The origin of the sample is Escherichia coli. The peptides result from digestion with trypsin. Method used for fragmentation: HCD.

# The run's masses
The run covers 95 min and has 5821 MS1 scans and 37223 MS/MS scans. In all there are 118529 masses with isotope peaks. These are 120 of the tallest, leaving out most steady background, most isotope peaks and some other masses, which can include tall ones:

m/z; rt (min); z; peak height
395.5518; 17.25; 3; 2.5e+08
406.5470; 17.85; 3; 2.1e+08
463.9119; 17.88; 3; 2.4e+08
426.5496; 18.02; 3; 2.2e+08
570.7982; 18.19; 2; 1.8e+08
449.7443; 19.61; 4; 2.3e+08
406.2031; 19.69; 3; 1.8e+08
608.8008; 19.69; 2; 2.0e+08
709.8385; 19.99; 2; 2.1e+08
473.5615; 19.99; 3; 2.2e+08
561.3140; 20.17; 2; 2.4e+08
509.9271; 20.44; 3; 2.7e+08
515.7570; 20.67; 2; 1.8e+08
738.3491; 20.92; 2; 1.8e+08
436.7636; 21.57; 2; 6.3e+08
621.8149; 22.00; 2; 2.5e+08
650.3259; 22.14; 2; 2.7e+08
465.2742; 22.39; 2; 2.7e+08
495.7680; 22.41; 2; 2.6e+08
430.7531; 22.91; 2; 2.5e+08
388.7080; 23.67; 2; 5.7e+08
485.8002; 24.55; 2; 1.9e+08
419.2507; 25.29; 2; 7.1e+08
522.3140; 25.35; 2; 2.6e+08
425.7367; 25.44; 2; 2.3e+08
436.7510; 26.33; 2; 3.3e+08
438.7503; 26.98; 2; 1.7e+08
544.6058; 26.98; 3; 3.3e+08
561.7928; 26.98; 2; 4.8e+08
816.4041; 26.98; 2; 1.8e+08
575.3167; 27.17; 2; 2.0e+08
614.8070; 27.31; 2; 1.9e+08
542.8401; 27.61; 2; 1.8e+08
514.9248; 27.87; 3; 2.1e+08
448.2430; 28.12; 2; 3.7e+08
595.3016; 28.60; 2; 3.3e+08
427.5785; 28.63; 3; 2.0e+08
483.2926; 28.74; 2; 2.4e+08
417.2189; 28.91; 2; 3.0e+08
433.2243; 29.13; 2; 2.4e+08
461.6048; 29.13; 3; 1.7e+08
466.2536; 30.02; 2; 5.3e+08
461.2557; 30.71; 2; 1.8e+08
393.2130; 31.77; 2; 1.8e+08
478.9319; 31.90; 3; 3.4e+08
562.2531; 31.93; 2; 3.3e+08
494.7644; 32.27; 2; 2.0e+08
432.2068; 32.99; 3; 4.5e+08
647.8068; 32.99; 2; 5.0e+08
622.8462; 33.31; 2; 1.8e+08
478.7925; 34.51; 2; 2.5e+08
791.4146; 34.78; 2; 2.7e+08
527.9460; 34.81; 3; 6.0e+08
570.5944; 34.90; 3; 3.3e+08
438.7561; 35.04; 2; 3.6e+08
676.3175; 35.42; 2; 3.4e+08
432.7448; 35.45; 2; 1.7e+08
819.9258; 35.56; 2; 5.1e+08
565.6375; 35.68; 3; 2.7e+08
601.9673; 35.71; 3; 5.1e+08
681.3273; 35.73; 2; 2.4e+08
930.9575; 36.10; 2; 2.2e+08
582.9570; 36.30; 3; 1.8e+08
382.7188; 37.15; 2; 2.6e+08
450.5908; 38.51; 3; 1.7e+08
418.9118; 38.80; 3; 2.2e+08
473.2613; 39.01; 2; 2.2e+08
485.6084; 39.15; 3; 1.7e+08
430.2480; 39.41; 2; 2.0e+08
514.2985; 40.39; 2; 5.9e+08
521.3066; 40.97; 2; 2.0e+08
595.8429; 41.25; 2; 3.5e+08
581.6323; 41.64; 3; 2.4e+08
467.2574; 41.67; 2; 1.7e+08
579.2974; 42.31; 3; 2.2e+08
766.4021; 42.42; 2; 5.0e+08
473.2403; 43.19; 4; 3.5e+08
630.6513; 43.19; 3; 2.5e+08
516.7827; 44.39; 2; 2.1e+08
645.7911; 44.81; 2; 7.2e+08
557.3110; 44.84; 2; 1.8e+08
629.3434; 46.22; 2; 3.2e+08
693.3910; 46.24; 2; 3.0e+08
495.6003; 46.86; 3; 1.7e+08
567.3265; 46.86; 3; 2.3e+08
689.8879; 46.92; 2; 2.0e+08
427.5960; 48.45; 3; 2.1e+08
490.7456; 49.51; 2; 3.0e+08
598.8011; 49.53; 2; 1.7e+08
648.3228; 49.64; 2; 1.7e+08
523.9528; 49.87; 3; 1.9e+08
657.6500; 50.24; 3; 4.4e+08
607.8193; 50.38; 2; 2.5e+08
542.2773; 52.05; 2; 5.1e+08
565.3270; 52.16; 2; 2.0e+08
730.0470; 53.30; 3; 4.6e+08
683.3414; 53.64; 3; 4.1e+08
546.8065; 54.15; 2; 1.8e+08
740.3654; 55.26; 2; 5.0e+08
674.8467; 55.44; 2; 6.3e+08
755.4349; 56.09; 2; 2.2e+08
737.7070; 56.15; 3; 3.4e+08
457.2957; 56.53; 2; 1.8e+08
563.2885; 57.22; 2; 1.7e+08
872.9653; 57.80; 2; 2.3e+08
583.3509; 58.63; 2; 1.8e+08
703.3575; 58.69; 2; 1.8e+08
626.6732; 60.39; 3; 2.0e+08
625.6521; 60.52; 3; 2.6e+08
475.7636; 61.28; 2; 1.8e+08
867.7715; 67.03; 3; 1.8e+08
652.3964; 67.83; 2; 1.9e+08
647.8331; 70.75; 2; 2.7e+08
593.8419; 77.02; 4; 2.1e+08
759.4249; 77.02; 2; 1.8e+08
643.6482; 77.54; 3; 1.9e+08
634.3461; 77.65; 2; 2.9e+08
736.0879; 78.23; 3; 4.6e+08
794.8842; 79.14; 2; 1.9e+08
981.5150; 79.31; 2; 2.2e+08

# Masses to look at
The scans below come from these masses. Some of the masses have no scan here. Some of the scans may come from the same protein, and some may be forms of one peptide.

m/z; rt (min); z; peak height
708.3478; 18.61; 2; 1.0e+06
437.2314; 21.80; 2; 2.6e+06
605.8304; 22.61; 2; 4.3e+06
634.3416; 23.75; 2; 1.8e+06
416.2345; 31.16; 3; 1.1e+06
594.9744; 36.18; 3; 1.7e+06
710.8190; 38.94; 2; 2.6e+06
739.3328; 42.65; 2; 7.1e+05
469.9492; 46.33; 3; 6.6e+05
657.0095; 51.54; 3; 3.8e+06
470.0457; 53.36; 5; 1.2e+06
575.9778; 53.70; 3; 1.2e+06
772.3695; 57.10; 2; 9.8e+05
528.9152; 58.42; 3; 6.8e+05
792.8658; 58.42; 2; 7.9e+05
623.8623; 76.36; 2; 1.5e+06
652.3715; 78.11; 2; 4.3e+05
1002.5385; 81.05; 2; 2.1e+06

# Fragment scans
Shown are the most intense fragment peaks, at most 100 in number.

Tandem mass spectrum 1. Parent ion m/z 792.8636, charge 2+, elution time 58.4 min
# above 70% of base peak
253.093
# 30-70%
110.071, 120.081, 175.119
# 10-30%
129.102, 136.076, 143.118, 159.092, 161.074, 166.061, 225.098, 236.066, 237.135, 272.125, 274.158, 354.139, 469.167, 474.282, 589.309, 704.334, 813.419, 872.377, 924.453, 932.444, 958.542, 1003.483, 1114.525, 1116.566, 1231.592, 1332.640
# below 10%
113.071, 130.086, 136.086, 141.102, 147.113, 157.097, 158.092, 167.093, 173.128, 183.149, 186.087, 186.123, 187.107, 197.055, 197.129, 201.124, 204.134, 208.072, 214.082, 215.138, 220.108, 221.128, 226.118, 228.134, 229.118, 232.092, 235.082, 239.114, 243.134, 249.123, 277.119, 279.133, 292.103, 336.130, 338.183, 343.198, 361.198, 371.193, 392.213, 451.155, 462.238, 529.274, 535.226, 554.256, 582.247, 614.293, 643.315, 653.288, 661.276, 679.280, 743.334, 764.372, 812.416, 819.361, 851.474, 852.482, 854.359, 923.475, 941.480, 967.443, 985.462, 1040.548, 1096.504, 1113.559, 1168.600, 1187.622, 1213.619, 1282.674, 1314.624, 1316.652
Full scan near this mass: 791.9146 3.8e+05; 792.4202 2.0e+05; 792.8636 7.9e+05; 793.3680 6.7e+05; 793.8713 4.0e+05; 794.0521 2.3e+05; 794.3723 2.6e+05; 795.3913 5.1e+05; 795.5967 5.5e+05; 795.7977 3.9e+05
Match: DHTDIAIDDDLWR
Assignment confidence: 90%
From: ATP-dependent DNA helicase DinG (dinG, P27296)
Peak labels: 175.119 y1 | 361.198 y2 | 474.282 y3 | 589.309 y4 | 704.334 y5 | 819.361 y6 | 932.444 y7 | 1003.483 y8 | 1116.566 y9 | 1231.592 y10 | 1332.640 y11 | 253.093 b2 | 354.139 b3 | 469.167 b4 | 582.247 b5 | 653.288 b6 | 158.092 y1-NH3 | 1314.624 y11-H2O | 235.082 b2-H2O | 336.130 b3-H2O | 451.155 b4-H2O | 225.098 a2 | 554.256 a5 | 201.124 int. DI-CO | 229.118 int. DI | 239.114 int. HT | 110.071 immonium H | 159.092 immonium W

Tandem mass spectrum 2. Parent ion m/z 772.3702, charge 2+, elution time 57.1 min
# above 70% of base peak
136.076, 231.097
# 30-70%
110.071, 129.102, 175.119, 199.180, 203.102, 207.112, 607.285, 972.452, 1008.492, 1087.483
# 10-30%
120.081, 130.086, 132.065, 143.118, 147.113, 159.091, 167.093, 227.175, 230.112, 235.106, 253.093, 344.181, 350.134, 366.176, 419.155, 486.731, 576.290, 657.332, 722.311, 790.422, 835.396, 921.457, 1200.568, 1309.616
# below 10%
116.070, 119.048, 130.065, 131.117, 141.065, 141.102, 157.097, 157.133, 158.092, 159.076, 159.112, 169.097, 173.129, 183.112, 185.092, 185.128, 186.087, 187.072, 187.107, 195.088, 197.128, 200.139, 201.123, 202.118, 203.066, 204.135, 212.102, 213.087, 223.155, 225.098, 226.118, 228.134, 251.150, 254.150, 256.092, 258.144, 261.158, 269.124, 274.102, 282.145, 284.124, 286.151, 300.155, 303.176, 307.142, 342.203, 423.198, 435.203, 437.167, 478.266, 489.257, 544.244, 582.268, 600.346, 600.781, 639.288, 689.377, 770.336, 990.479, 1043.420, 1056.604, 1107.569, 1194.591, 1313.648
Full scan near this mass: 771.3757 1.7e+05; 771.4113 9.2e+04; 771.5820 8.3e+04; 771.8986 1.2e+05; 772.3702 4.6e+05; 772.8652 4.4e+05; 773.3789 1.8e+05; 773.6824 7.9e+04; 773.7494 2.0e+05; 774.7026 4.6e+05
Match: YADSVSMTLSWQR
Assignment confidence: 90%
From: Dihydroneopterin triphosphate 2'-epimerase (folX, P0AC21)
Peak labels: 175.119 y1 | 303.176 y2 | 489.257 y3 | 576.290 y4 | 689.377 y5 | 790.422 y6 | 921.457 y7 | 1008.492 y8 | 1107.569 y9 | 1194.591 y10 | 1309.616 y11 | 235.106 b2 | 350.134 b3 | 437.167 b4 | 158.092 y1-NH3 | 286.151 y2-NH3 | 990.479 y8-H2O | 419.155 b4-H2O | 207.112 a2 | 256.092 int. ADS-H2O | 274.102 int. ADS | 136.076 immonium Y | 159.091 immonium W

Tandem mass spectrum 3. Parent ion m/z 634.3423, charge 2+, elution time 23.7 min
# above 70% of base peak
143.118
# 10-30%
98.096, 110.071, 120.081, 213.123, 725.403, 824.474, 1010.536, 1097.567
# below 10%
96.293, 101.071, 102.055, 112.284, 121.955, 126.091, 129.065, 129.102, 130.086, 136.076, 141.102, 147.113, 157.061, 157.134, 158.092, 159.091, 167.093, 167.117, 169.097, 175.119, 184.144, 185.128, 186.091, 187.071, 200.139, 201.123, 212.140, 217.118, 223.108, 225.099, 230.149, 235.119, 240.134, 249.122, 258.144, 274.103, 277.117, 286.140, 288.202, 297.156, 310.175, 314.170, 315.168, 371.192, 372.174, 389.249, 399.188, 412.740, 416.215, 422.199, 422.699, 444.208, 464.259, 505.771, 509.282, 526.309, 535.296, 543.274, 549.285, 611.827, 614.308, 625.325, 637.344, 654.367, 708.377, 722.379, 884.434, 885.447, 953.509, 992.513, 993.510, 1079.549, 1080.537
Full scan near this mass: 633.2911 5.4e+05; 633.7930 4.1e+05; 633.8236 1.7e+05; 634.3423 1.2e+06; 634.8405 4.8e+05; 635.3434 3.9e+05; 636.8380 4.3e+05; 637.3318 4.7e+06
Match: (+57.02)-LSGEVAQHTLR
Assignment confidence: 80%
Next best: something unlisted [20%]
From: GTPase HflX (hflX, P25519), if the peptide is right
Peak labels: 175.119 y1 | 288.202 y2 | 389.249 y3 | 526.309 y4 | 654.367 y5 | 725.403 y6 | 824.474 y7 | 412.740 y7²⁺ | 953.509 y8 | 1010.536 y9 | 505.771 y9²⁺ | 1097.567 y10 | 549.285 y10²⁺ | 258.144 b2 | 315.168 b3 | 444.208 b4 | 543.274 b5 | 614.308 b6 | 158.092 y1-NH3 | 509.282 y4-NH3 | 637.344 y5-NH3 | 708.377 y6-NH3 | 993.510 y9-NH3 | 1079.549 y10-H2O | 1080.537 y10-NH3 | 240.134 b2-H2O | 297.156 b3-H2O | 143.118 a1 | 230.149 a2 | 416.215 a4 | 187.071 int. GE | 274.103 int. SGE | 286.140 int. GEV | 101.071 immonium Q | 102.055 immonium E | 110.071 immonium H

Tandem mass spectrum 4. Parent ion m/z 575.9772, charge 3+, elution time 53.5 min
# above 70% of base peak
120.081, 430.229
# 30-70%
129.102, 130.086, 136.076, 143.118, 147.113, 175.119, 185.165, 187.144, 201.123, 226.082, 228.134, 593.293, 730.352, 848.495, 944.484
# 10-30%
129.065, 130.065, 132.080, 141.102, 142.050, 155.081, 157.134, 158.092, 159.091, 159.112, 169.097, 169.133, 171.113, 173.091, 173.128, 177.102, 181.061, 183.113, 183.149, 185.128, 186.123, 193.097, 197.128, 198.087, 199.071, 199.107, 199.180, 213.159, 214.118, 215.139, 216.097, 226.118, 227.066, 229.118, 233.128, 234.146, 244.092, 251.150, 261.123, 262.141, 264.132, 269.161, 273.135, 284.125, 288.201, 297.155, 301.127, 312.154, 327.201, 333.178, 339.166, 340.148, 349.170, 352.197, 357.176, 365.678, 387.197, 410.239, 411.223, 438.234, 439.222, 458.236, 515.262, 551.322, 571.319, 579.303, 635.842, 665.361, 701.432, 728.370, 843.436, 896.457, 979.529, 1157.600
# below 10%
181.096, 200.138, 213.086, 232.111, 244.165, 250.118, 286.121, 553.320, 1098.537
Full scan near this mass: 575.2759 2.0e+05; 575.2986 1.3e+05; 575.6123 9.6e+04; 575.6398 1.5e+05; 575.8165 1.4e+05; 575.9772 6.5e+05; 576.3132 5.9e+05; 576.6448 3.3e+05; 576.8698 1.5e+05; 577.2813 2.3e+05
Match: QDIVINVTIHYPADK
Assignment confidence: 99%
From: Dihydroneopterin triphosphate 2'-epimerase (folX, P0AC21)
Peak labels: 147.113 y1 | 262.141 y2 | 333.178 y3 | 430.229 y4 | 593.293 y5 | 730.352 y6 | 365.678 y6²⁺ | 843.436 y7 | 944.484 y8 | 1157.600 y10 | 579.303 y10²⁺ | 635.842 y11²⁺ | 244.092 b2 | 357.176 b3 | 129.102 y1-H2O | 130.086 y1-NH3 | 226.082 b2-H2O | 227.066 b2-NH3 | 339.166 b3-H2O | 340.148 b3-NH3 | 438.234 b4-H2O | 439.222 b4-NH3 | 551.322 b5-H2O | 665.361 b6-H2O | 216.097 a2 | 284.125 int. PAD | 327.201 int. VIN | 352.197 int. TIH | 515.262 int. TIHY | 136.076 immonium Y

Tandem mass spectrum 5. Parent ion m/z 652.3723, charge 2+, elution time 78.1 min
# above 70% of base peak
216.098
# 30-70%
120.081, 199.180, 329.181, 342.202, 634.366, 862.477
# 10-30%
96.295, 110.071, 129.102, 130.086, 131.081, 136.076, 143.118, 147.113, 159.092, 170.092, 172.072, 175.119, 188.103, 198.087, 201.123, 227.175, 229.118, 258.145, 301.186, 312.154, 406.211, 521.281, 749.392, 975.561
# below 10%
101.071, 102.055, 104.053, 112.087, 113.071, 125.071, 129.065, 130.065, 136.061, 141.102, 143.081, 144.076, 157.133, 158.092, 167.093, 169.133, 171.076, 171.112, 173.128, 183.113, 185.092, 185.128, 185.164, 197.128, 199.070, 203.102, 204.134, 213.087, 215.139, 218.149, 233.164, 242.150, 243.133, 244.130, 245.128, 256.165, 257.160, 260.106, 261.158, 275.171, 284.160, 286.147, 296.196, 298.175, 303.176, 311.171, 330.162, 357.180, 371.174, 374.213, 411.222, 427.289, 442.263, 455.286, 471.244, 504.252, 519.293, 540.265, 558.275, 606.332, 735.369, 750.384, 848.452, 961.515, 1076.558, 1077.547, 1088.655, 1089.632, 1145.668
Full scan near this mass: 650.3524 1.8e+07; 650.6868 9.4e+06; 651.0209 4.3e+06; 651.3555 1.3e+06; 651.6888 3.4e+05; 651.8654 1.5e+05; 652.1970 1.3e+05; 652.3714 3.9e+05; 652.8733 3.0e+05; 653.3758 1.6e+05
Match: (+57.02)-TGLILDIFAQR
Assignment confidence: 85%
Next best: something unlisted [15%]
From: GTPase HflX (hflX, P25519)
Peak labels: 175.119 y1 | 303.176 y2 | 374.213 y3 | 521.281 y4 | 634.366 y5 | 749.392 y6 | 862.477 y7 | 975.561 y8 | 1145.668 y10 | 216.098 b2 | 329.181 b3 | 442.263 b4 | 158.092 y1-NH3 | 286.147 y2-NH3 | 504.252 y4-NH3 | 198.087 b2-H2O | 311.171 b3-H2O | 131.081 a1 | 188.103 a2 | 301.186 a3 | 143.118 int. GL-CO | 171.112 int. GL | 199.180 int. LI-CO | 201.123 int. LD-CO | 227.175 int. LI | 229.118 int. LD | 233.164 int. IF-CO | 261.158 int. IF | 342.202 int. ILD | 455.286 int. LILD | 101.071 immonium Q | 112.087 immonium R-NH3 | 120.081 immonium F

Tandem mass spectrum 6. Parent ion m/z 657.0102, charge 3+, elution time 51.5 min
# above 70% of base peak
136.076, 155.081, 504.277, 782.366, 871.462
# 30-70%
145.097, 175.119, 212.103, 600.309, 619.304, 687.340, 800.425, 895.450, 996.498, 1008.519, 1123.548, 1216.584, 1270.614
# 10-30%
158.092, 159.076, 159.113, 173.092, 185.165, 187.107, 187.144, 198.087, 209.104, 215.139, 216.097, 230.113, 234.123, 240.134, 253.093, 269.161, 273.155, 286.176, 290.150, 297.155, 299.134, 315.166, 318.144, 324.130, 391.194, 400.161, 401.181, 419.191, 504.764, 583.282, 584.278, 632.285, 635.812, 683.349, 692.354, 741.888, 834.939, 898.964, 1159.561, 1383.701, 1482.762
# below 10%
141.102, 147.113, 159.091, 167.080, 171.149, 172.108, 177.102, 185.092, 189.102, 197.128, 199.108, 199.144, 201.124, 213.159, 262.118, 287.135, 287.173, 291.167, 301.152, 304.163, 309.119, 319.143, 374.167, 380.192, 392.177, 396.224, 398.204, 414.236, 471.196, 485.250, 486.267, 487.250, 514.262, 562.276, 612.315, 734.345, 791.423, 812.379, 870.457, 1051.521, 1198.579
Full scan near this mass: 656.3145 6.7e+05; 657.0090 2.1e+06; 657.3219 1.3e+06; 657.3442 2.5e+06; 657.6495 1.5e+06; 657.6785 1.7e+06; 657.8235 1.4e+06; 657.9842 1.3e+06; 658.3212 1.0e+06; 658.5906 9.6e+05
Match: ATGASVVLFDHALSPAQER
Assignment confidence: 99%
From: GTPase HflX (hflX, P25519)
Peak labels: 175.119 y1 | 304.163 y2 | 600.309 y5 | 687.340 y6 | 800.425 y7 | 871.462 y8 | 1008.519 y9 | 504.764 y9²⁺ | 1123.548 y10 | 562.276 y10²⁺ | 1270.614 y11 | 635.812 y11²⁺ | 1383.701 y12 | 692.354 y12²⁺ | 1482.762 y13 | 741.888 y13²⁺ | 791.423 y14²⁺ | 834.939 y15²⁺ | 870.457 y16²⁺ | 898.964 y17²⁺ | 173.092 b2 | 230.113 b3 | 301.152 b4 | 487.250 b6 | 158.092 y1-NH3 | 287.135 y2-NH3 | 485.250 y4-H2O | 583.282 y5-NH3 | 683.349 y12-H2O²⁺ | 155.081 b2-H2O | 212.103 b3-H2O | 145.097 a2 | 273.155 a4 | 159.076 int. TG | 159.113 int. SV-CO | 167.080 int. SP-H2O | 171.149 int. VV-CO | 185.092 int. SP | 185.165 int. VL-CO | 187.107 int. SV | 198.087 int. GAS-H2O | 199.144 int. VV | 201.124 int. LS | 209.104 int. HA | 213.159 int. VL | 216.097 int. GAS | 253.093 int. DH | 286.176 int. SVV | 297.155 int. PAQ | 315.166 int. GASV | 324.130 int. DHA | 400.161 int. FDH | 471.196 int. FDHA
Likely co-fragmented peptide: LKDGEDPGYTLYDLSER/3 at m/z 657.65, with 391.194 y3 | 414.236 b4 | 504.277 y4 | 619.304 y5 | 782.366 y6 | 812.379 b8 | 895.450 y7 | 996.498 y8 | 1159.561 y9 | 1216.584 y10

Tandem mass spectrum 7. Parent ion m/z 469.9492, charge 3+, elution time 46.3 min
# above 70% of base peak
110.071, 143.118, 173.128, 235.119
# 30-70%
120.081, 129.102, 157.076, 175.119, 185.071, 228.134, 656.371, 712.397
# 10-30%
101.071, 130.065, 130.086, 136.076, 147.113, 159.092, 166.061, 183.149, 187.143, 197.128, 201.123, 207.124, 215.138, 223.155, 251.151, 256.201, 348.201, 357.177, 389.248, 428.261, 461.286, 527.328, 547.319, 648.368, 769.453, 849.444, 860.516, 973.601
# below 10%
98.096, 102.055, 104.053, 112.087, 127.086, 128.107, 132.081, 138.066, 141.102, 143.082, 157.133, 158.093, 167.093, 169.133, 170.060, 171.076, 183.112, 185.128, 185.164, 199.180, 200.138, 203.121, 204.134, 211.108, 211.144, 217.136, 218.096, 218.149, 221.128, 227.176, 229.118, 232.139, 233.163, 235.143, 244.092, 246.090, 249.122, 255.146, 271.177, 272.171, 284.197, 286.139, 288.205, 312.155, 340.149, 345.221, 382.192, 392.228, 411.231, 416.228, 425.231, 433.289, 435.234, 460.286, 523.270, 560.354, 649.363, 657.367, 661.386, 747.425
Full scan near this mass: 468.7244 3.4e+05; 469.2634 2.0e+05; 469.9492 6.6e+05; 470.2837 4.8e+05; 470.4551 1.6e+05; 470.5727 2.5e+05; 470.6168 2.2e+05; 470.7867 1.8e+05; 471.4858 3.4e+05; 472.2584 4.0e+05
Match: SIPHIIVTSATLR
Assignment confidence: 99%
From: ATP-dependent DNA helicase DinG (dinG, P27296)
Peak labels: 175.119 y1 | 288.205 y2 | 389.248 y3 | 460.286 y4 | 547.319 y5 | 648.368 y6 | 747.425 y7 | 860.516 y8 | 973.601 y9 | 201.123 b2 | 435.234 b4 | 158.093 y1-NH3 | 271.177 y2-NH3 | 183.112 b2-H2O | 173.128 a2 | 348.201 int. IPH | 461.286 int. IPHI | 560.354 int. PHIIV | 110.071 immonium H | 112.087 immonium R-NH3

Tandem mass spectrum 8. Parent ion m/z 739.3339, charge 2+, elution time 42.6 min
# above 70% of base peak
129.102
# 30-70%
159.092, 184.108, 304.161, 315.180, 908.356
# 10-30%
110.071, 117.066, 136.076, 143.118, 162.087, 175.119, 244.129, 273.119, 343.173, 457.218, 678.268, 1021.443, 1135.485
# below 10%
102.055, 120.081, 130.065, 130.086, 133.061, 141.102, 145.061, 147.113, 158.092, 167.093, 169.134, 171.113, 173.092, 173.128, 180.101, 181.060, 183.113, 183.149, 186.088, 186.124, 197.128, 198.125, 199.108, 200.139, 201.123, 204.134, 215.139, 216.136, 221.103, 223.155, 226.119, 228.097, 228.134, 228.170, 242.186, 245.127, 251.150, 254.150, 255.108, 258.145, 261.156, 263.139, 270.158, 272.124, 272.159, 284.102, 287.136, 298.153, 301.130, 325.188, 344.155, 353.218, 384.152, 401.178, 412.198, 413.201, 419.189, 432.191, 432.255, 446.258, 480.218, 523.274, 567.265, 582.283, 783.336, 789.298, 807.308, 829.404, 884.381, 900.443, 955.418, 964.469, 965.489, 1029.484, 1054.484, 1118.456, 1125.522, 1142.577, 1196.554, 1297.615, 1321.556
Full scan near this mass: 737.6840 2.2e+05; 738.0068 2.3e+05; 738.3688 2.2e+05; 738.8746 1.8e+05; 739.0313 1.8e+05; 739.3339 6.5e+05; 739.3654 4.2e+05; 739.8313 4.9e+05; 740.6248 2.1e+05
Match: (+57.02)-VWNITEGSDDER
Assignment confidence: 85%
Next best: something unlisted [15%]
From: NADPH-dependent aldehyde reductase YqhD (yqhD, Q46856)
Peak labels: 175.119 y1 | 304.161 y2 | 419.189 y3 | 678.268 y6 | 807.308 y7 | 908.356 y8 | 1021.443 y9 | 1135.485 y10 | 1321.556 y11 | 343.173 b2 | 457.218 b3 | 158.092 y1-NH3 | 287.136 y2-NH3 | 401.178 y3-H2O | 789.298 y7-H2O | 1118.456 y10-NH3 | 129.102 a1 | 315.180 a2 | 117.066 int. GS-CO | 145.061 int. GS | 197.128 int. IT-H2O | 200.139 int. NI-CO | 215.139 int. IT | 228.134 int. NI | 301.130 int. WN | 102.055 immonium E | 159.092 immonium W

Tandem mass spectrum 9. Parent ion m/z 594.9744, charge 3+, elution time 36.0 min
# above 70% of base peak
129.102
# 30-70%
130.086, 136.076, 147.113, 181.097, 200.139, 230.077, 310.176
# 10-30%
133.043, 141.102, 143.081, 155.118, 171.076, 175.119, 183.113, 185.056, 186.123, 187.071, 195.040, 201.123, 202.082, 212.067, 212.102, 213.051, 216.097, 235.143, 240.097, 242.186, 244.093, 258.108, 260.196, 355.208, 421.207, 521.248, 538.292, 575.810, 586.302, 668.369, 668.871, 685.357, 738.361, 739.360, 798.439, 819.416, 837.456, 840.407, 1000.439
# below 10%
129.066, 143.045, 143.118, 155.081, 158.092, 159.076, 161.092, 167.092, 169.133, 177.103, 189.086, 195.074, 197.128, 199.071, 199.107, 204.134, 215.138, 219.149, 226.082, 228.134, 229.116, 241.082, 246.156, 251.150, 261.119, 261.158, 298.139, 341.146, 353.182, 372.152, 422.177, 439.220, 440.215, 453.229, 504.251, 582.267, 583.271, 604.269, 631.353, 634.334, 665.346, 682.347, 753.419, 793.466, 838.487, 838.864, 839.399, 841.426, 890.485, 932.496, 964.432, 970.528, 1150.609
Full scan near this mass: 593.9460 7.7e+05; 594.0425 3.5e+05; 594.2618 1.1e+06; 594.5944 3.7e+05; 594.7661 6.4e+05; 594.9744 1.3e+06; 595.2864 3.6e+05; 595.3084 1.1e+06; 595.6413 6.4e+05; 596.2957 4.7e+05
Match: unidentified

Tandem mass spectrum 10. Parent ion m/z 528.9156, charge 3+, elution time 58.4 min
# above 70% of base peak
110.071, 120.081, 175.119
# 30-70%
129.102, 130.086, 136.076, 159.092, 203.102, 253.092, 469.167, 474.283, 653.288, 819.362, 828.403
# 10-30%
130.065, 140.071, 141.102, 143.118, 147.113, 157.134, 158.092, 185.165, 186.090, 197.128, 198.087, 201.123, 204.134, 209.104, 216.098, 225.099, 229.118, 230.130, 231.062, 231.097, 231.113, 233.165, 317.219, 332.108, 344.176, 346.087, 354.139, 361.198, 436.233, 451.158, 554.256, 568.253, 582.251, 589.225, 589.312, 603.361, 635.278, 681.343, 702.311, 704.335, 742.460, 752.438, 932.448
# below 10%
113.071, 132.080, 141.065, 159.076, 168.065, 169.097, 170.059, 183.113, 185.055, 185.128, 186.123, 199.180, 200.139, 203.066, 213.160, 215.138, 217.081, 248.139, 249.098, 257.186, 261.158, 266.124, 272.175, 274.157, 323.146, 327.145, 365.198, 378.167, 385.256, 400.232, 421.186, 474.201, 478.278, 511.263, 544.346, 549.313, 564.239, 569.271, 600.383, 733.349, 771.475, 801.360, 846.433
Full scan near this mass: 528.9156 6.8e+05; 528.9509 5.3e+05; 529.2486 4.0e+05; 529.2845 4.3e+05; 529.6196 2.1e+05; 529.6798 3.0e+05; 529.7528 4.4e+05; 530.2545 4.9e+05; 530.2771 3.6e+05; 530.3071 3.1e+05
Same neutral mass as scan 1, in a different charge state and at about the same time. Shared peaks include scan 1's b6, y1, y2, y3, y4, y5, y6 and y7.
Match: DHTDIAIDDDLWR
Assignment confidence: 99%
From: ATP-dependent DNA helicase DinG (dinG, P27296)
Peak labels: 175.119 y1 | 361.198 y2 | 474.283 y3 | 589.312 y4 | 704.335 y5 | 819.362 y6 | 932.448 y7 | 253.092 b2 | 354.139 b3 | 469.167 b4 | 582.251 b5 | 653.288 b6 | 327.145 b6²⁺ | 158.092 y1-NH3 | 344.176 y2-NH3 | 801.360 y6-H2O | 451.158 b4-H2O | 564.239 b5-H2O | 635.278 b6-H2O | 225.099 a2 | 554.256 a5 | 346.087 int. DDD | 110.071 immonium H | 159.092 immonium W
Likely co-fragmented peptide: TEFLFMDR/2 at m/z 529.75, with 231.097 b2 | 378.167 b3 | 421.186 y3 | 568.253 y4 | 681.343 y5 | 828.403 y6

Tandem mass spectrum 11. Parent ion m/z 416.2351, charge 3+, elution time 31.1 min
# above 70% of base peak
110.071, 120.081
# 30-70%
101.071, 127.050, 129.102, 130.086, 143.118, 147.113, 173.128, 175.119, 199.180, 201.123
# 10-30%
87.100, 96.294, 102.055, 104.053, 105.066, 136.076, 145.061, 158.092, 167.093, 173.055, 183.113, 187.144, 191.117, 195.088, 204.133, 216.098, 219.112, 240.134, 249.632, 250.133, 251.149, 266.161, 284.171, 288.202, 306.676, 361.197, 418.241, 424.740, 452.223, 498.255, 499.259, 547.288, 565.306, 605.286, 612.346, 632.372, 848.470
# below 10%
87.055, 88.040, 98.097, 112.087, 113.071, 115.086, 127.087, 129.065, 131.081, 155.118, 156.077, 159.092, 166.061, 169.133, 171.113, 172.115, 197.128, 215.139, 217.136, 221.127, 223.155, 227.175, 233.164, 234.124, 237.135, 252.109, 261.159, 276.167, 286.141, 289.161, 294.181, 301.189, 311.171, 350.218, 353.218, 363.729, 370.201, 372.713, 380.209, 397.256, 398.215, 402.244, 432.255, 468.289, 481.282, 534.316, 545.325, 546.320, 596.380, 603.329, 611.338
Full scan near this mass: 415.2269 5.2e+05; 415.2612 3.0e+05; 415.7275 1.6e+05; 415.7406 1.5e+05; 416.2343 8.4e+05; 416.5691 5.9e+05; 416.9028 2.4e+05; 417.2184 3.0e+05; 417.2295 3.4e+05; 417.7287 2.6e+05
Match: GDLLSQVHIHK
Assignment confidence: 99%
From: ATP-dependent DNA helicase DinG (dinG, P27296)
Peak labels: 147.113 y1 | 284.171 y2 | 397.256 y3 | 534.316 y4 | 848.470 y7 | 424.740 y7²⁺ | 481.282 y8²⁺ | 173.055 b2 | 286.141 b3 | 129.102 y1-H2O | 130.086 y1-NH3 | 266.161 y2-H2O | 372.713 y6-NH3²⁺ | 145.061 a2 | 88.040 immonium D | 101.071 immonium Q | 110.071 immonium H

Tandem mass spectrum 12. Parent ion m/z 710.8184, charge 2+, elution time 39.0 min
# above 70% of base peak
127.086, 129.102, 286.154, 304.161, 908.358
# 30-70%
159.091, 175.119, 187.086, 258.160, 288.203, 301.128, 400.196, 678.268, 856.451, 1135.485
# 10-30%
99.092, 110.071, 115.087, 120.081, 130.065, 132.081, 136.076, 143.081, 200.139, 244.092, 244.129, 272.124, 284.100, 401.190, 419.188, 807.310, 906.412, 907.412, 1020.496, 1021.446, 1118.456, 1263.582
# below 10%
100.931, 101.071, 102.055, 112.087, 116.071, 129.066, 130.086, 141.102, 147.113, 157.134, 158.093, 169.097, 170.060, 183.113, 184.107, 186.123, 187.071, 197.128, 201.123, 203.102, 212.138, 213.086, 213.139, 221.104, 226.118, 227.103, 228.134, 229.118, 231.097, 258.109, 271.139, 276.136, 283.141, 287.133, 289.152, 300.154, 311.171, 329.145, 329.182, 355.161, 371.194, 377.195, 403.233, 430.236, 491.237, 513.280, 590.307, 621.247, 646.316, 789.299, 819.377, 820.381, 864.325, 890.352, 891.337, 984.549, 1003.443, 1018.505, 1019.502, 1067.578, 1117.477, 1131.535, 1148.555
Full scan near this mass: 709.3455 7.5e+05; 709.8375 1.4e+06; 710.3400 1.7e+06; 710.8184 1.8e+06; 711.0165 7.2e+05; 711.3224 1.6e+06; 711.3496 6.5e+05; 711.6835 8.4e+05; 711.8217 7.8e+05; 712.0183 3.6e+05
Against scan 8, the neutral mass is about 57.03 Da lighter. Recurring here: that scan's y1, y2, y3, y6, y7, y8, y9 and y10. Shifted by that mass: that scan's b3 to 400.196.
Match: VWNITEGSDDER
Assignment confidence: 99%
From: NADPH-dependent aldehyde reductase YqhD (yqhD, Q46856)
Peak labels: 175.119 y1 | 304.161 y2 | 419.188 y3 | 621.247 y5 | 678.268 y6 | 807.310 y7 | 908.358 y8 | 1021.446 y9 | 1135.485 y10 | 286.154 b2 | 400.196 b3 | 513.280 b4 | 1117.477 b10 | 158.093 y1-NH3 | 287.133 y2-NH3 | 789.299 y7-H2O | 890.352 y8-H2O | 891.337 y8-NH3 | 1118.456 y10-NH3 | 258.160 a2 | 187.071 int. EG | 200.139 int. NI-CO | 203.102 int. TE-CO | 213.086 int. TE-H2O | 228.134 int. NI | 231.097 int. TE | 301.128 int. WN | 311.171 int. NIT-H2O | 329.182 int. NIT | 102.055 immonium E | 112.087 immonium R-NH3 | 159.091 immonium W

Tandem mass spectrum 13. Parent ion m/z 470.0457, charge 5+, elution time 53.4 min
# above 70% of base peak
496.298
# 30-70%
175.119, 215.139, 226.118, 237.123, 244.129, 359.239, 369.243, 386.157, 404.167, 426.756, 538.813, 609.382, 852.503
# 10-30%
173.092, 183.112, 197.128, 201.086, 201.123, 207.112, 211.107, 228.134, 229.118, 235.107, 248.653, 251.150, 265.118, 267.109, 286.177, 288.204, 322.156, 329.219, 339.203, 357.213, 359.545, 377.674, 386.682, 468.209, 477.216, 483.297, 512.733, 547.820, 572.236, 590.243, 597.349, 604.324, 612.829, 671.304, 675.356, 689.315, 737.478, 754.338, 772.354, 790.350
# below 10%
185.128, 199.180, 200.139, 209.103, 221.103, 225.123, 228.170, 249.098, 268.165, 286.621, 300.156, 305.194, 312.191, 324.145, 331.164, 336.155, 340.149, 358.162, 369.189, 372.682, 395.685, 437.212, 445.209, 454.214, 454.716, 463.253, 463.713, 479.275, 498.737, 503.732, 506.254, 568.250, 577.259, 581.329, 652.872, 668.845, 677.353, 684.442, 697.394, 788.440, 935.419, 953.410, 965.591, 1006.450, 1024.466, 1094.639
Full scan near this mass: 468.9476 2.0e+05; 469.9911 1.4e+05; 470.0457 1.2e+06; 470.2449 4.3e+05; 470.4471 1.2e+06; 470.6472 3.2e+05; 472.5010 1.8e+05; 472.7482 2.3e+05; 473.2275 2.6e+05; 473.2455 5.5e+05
Match: EHHWVTYAEVEIDKLHALR
Assignment confidence: 99%
From: Dihydroneopterin triphosphate 2'-epimerase (folX, P0AC21)
Peak labels: 175.119 y1 | 288.204 y2 | 359.239 y3 | 496.298 y4 | 248.653 y4²⁺ | 609.382 y5 | 305.194 y5²⁺ | 737.478 y6 | 369.243 y6²⁺ | 852.503 y7 | 426.756 y7²⁺ | 965.591 y8 | 483.297 y8²⁺ | 1094.639 y9 | 547.820 y9²⁺ | 597.349 y10²⁺ | 697.394 y12²⁺ | 267.109 b2 | 404.167 b3 | 590.243 b4 | 689.315 b5 | 395.685 b6²⁺ | 477.216 b7²⁺ | 1024.466 b8 | 512.733 b8²⁺ | 577.259 b9²⁺ | 479.275 y4-NH3 | 538.813 y9-H2O²⁺ | 652.872 y11-H2O²⁺ | 249.098 b2-H2O | 386.157 b3-H2O | 572.236 b4-H2O | 286.621 b4-H2O²⁺ | 671.304 b5-H2O | 336.155 b5-H2O²⁺ | 772.354 b6-H2O | 386.682 b6-H2O²⁺ | 935.419 b7-H2O | 468.209 b7-H2O²⁺ | 1006.450 b8-H2O | 503.732 b8-H2O²⁺ | 568.250 b9-H2O²⁺ | 173.092 int. AE-CO | 183.112 int. VT-H2O | 185.128 int. AL | 201.086 int. AE | 201.123 int. VT | 207.112 int. YA-CO | 209.103 int. HA | 211.107 int. EV-H2O | 229.118 int. EV | 235.107 int. YA | 237.123 int. TY-CO | 244.129 int. DK | 251.150 int. LH | 265.118 int. TY | 300.156 int. AEV | 324.145 int. HW | 340.149 int. EVE-H2O | 357.213 int. IDK | 358.162 int. EVE

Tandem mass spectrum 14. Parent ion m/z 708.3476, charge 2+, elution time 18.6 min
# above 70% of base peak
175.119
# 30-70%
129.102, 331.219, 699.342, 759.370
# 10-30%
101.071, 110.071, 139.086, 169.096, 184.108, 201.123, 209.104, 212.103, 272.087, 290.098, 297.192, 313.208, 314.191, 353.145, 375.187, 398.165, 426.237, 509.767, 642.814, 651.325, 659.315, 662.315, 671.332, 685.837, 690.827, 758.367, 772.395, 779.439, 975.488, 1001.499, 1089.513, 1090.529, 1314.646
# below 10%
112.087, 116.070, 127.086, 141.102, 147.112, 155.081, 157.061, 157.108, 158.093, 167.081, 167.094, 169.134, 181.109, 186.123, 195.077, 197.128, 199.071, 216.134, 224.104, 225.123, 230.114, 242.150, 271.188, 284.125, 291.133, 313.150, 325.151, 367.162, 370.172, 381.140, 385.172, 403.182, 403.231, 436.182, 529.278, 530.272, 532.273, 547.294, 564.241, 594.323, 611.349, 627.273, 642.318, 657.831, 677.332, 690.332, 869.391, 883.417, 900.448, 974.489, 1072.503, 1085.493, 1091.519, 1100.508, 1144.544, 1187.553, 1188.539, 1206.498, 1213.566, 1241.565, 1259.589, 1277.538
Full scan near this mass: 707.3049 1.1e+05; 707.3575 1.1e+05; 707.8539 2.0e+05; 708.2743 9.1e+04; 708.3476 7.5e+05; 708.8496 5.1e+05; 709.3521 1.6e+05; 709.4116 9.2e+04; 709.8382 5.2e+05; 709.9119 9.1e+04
Match: (+57.02)-GPGETQLETDRR
Assignment confidence: 70%
Next best: something unlisted [30%]
From: GTPase HflX (hflX, P25519), if the peptide is right
Peak labels: 175.119 y1 | 331.219 y2 | 547.294 y4 | 509.767 y8²⁺ | 651.325 y11²⁺ | 212.103 b2 | 398.165 b4 | 627.273 b6 | 869.391 b8 | 1241.565 b11 | 157.108 y1-H2O | 158.093 y1-NH3 | 313.208 y2-H2O | 314.191 y2-NH3 | 529.278 y4-H2O | 530.272 y4-NH3 | 659.315 y5-NH3 | 772.395 y6-NH3 | 900.448 y7-NH3 | 1001.499 y8-NH3 | 1187.553 y10-NH3 | 642.318 y11-H2O²⁺ | 642.814 y11-NH3²⁺ | 184.108 a2 | 370.172 a4 | 699.342 precursor-H2O²⁺ | 284.125 int. PGE | 385.172 int. PGET | 101.071 immonium Q | 112.087 immonium R-NH3

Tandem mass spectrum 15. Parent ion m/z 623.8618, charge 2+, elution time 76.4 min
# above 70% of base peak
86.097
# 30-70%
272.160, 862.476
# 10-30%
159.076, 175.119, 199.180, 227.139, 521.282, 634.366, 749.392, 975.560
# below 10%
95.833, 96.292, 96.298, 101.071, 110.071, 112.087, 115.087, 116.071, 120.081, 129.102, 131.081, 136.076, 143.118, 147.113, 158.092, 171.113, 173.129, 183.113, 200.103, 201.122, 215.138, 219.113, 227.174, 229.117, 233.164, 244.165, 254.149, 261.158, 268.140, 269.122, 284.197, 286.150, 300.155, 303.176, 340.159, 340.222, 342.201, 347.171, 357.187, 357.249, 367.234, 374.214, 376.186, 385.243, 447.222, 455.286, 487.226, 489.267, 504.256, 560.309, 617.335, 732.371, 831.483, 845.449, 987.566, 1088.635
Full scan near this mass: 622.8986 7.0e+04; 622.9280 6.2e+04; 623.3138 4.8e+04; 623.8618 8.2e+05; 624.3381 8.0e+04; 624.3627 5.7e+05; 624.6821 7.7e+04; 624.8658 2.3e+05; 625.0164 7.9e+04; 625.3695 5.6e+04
Compared with scan 5, the neutral mass is about 57.02 Da lighter. Shared peaks include that scan's y1, y2, y3, y4, y5, y6, y7 and y8. Moved by the same mass: that scan's b2 to 159.076, b3 to 272.160, b4 to 385.243, y10 to 1088.635 (y9 here).
Match: TGLILDIFAQR
Assignment confidence: 99%
From: GTPase HflX (hflX, P25519)
Peak labels: 175.119 y1 | 303.176 y2 | 374.214 y3 | 521.282 y4 | 634.366 y5 | 749.392 y6 | 862.476 y7 | 975.560 y8 | 1088.635 y9 | 159.076 b2 | 272.160 b3 | 385.243 b4 | 158.092 y1-NH3 | 286.150 y2-NH3 | 357.187 y3-NH3 | 504.256 y4-NH3 | 617.335 y5-NH3 | 732.371 y6-NH3 | 845.449 y7-NH3 | 254.149 b3-H2O | 367.234 b4-H2O | 131.081 a2 | 244.165 a3 | 357.249 a4 | 143.118 int. GL-CO | 171.113 int. GL | 199.180 int. LI-CO | 200.103 int. AQ | 201.122 int. LD-CO | 219.113 int. FA | 227.174 int. LI | 229.117 int. LD | 233.164 int. IF-CO | 261.158 int. IF | 284.197 int. GLI | 342.201 int. ILD | 347.171 int. FAQ | 376.186 int. DIF | 447.222 int. DIFA | 455.286 int. LILD | 489.267 int. LDIF | 86.097 immonium L/I | 101.071 immonium Q | 112.087 immonium R-NH3 | 120.081 immonium F

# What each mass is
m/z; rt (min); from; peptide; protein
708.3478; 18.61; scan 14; (+57.02)-GPGETQLETDRR (uncertain); hflX, if the peptide is right
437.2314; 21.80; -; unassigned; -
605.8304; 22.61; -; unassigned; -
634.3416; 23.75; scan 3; (+57.02)-LSGEVAQHTLR (uncertain); hflX, if the peptide is right
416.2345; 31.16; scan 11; GDLLSQVHIHK; dinG
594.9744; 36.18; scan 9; unassigned; -
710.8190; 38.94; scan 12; VWNITEGSDDER; yqhD
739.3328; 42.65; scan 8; (+57.02)-VWNITEGSDDER; yqhD
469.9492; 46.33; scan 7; SIPHIIVTSATLR; dinG
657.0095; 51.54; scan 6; ATGASVVLFDHALSPAQER; hflX
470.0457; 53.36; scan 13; EHHWVTYAEVEIDKLHALR; folX
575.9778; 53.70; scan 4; QDIVINVTIHYPADK; folX
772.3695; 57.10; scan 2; YADSVSMTLSWQR; folX
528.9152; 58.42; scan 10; DHTDIAIDDDLWR; dinG
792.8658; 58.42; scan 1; DHTDIAIDDDLWR; dinG
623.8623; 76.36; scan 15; TGLILDIFAQR; hflX
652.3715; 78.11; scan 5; (+57.02)-TGLILDIFAQR; hflX
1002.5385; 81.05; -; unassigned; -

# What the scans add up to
- Scans 1, 7, 10 and 11: 3 peptides of ATP-dependent DNA helicase DinG (dinG, P27296). These scans cover residues 173-185, 451-463 and 602-612 of its 716 residues.
- Scans 2, 4 and 13: 3 peptides of Dihydroneopterin triphosphate 2'-epimerase (folX, P0AC21). These scans cover residues 30-44 and 89-120 of its 120 residues.
- Scans 5, 6 and 15: 2 peptides of GTPase HflX (hflX, P25519). These scans cover residues 72-90 and 104-114 of its 426 residues. Scans 3 and 14 may belong here too.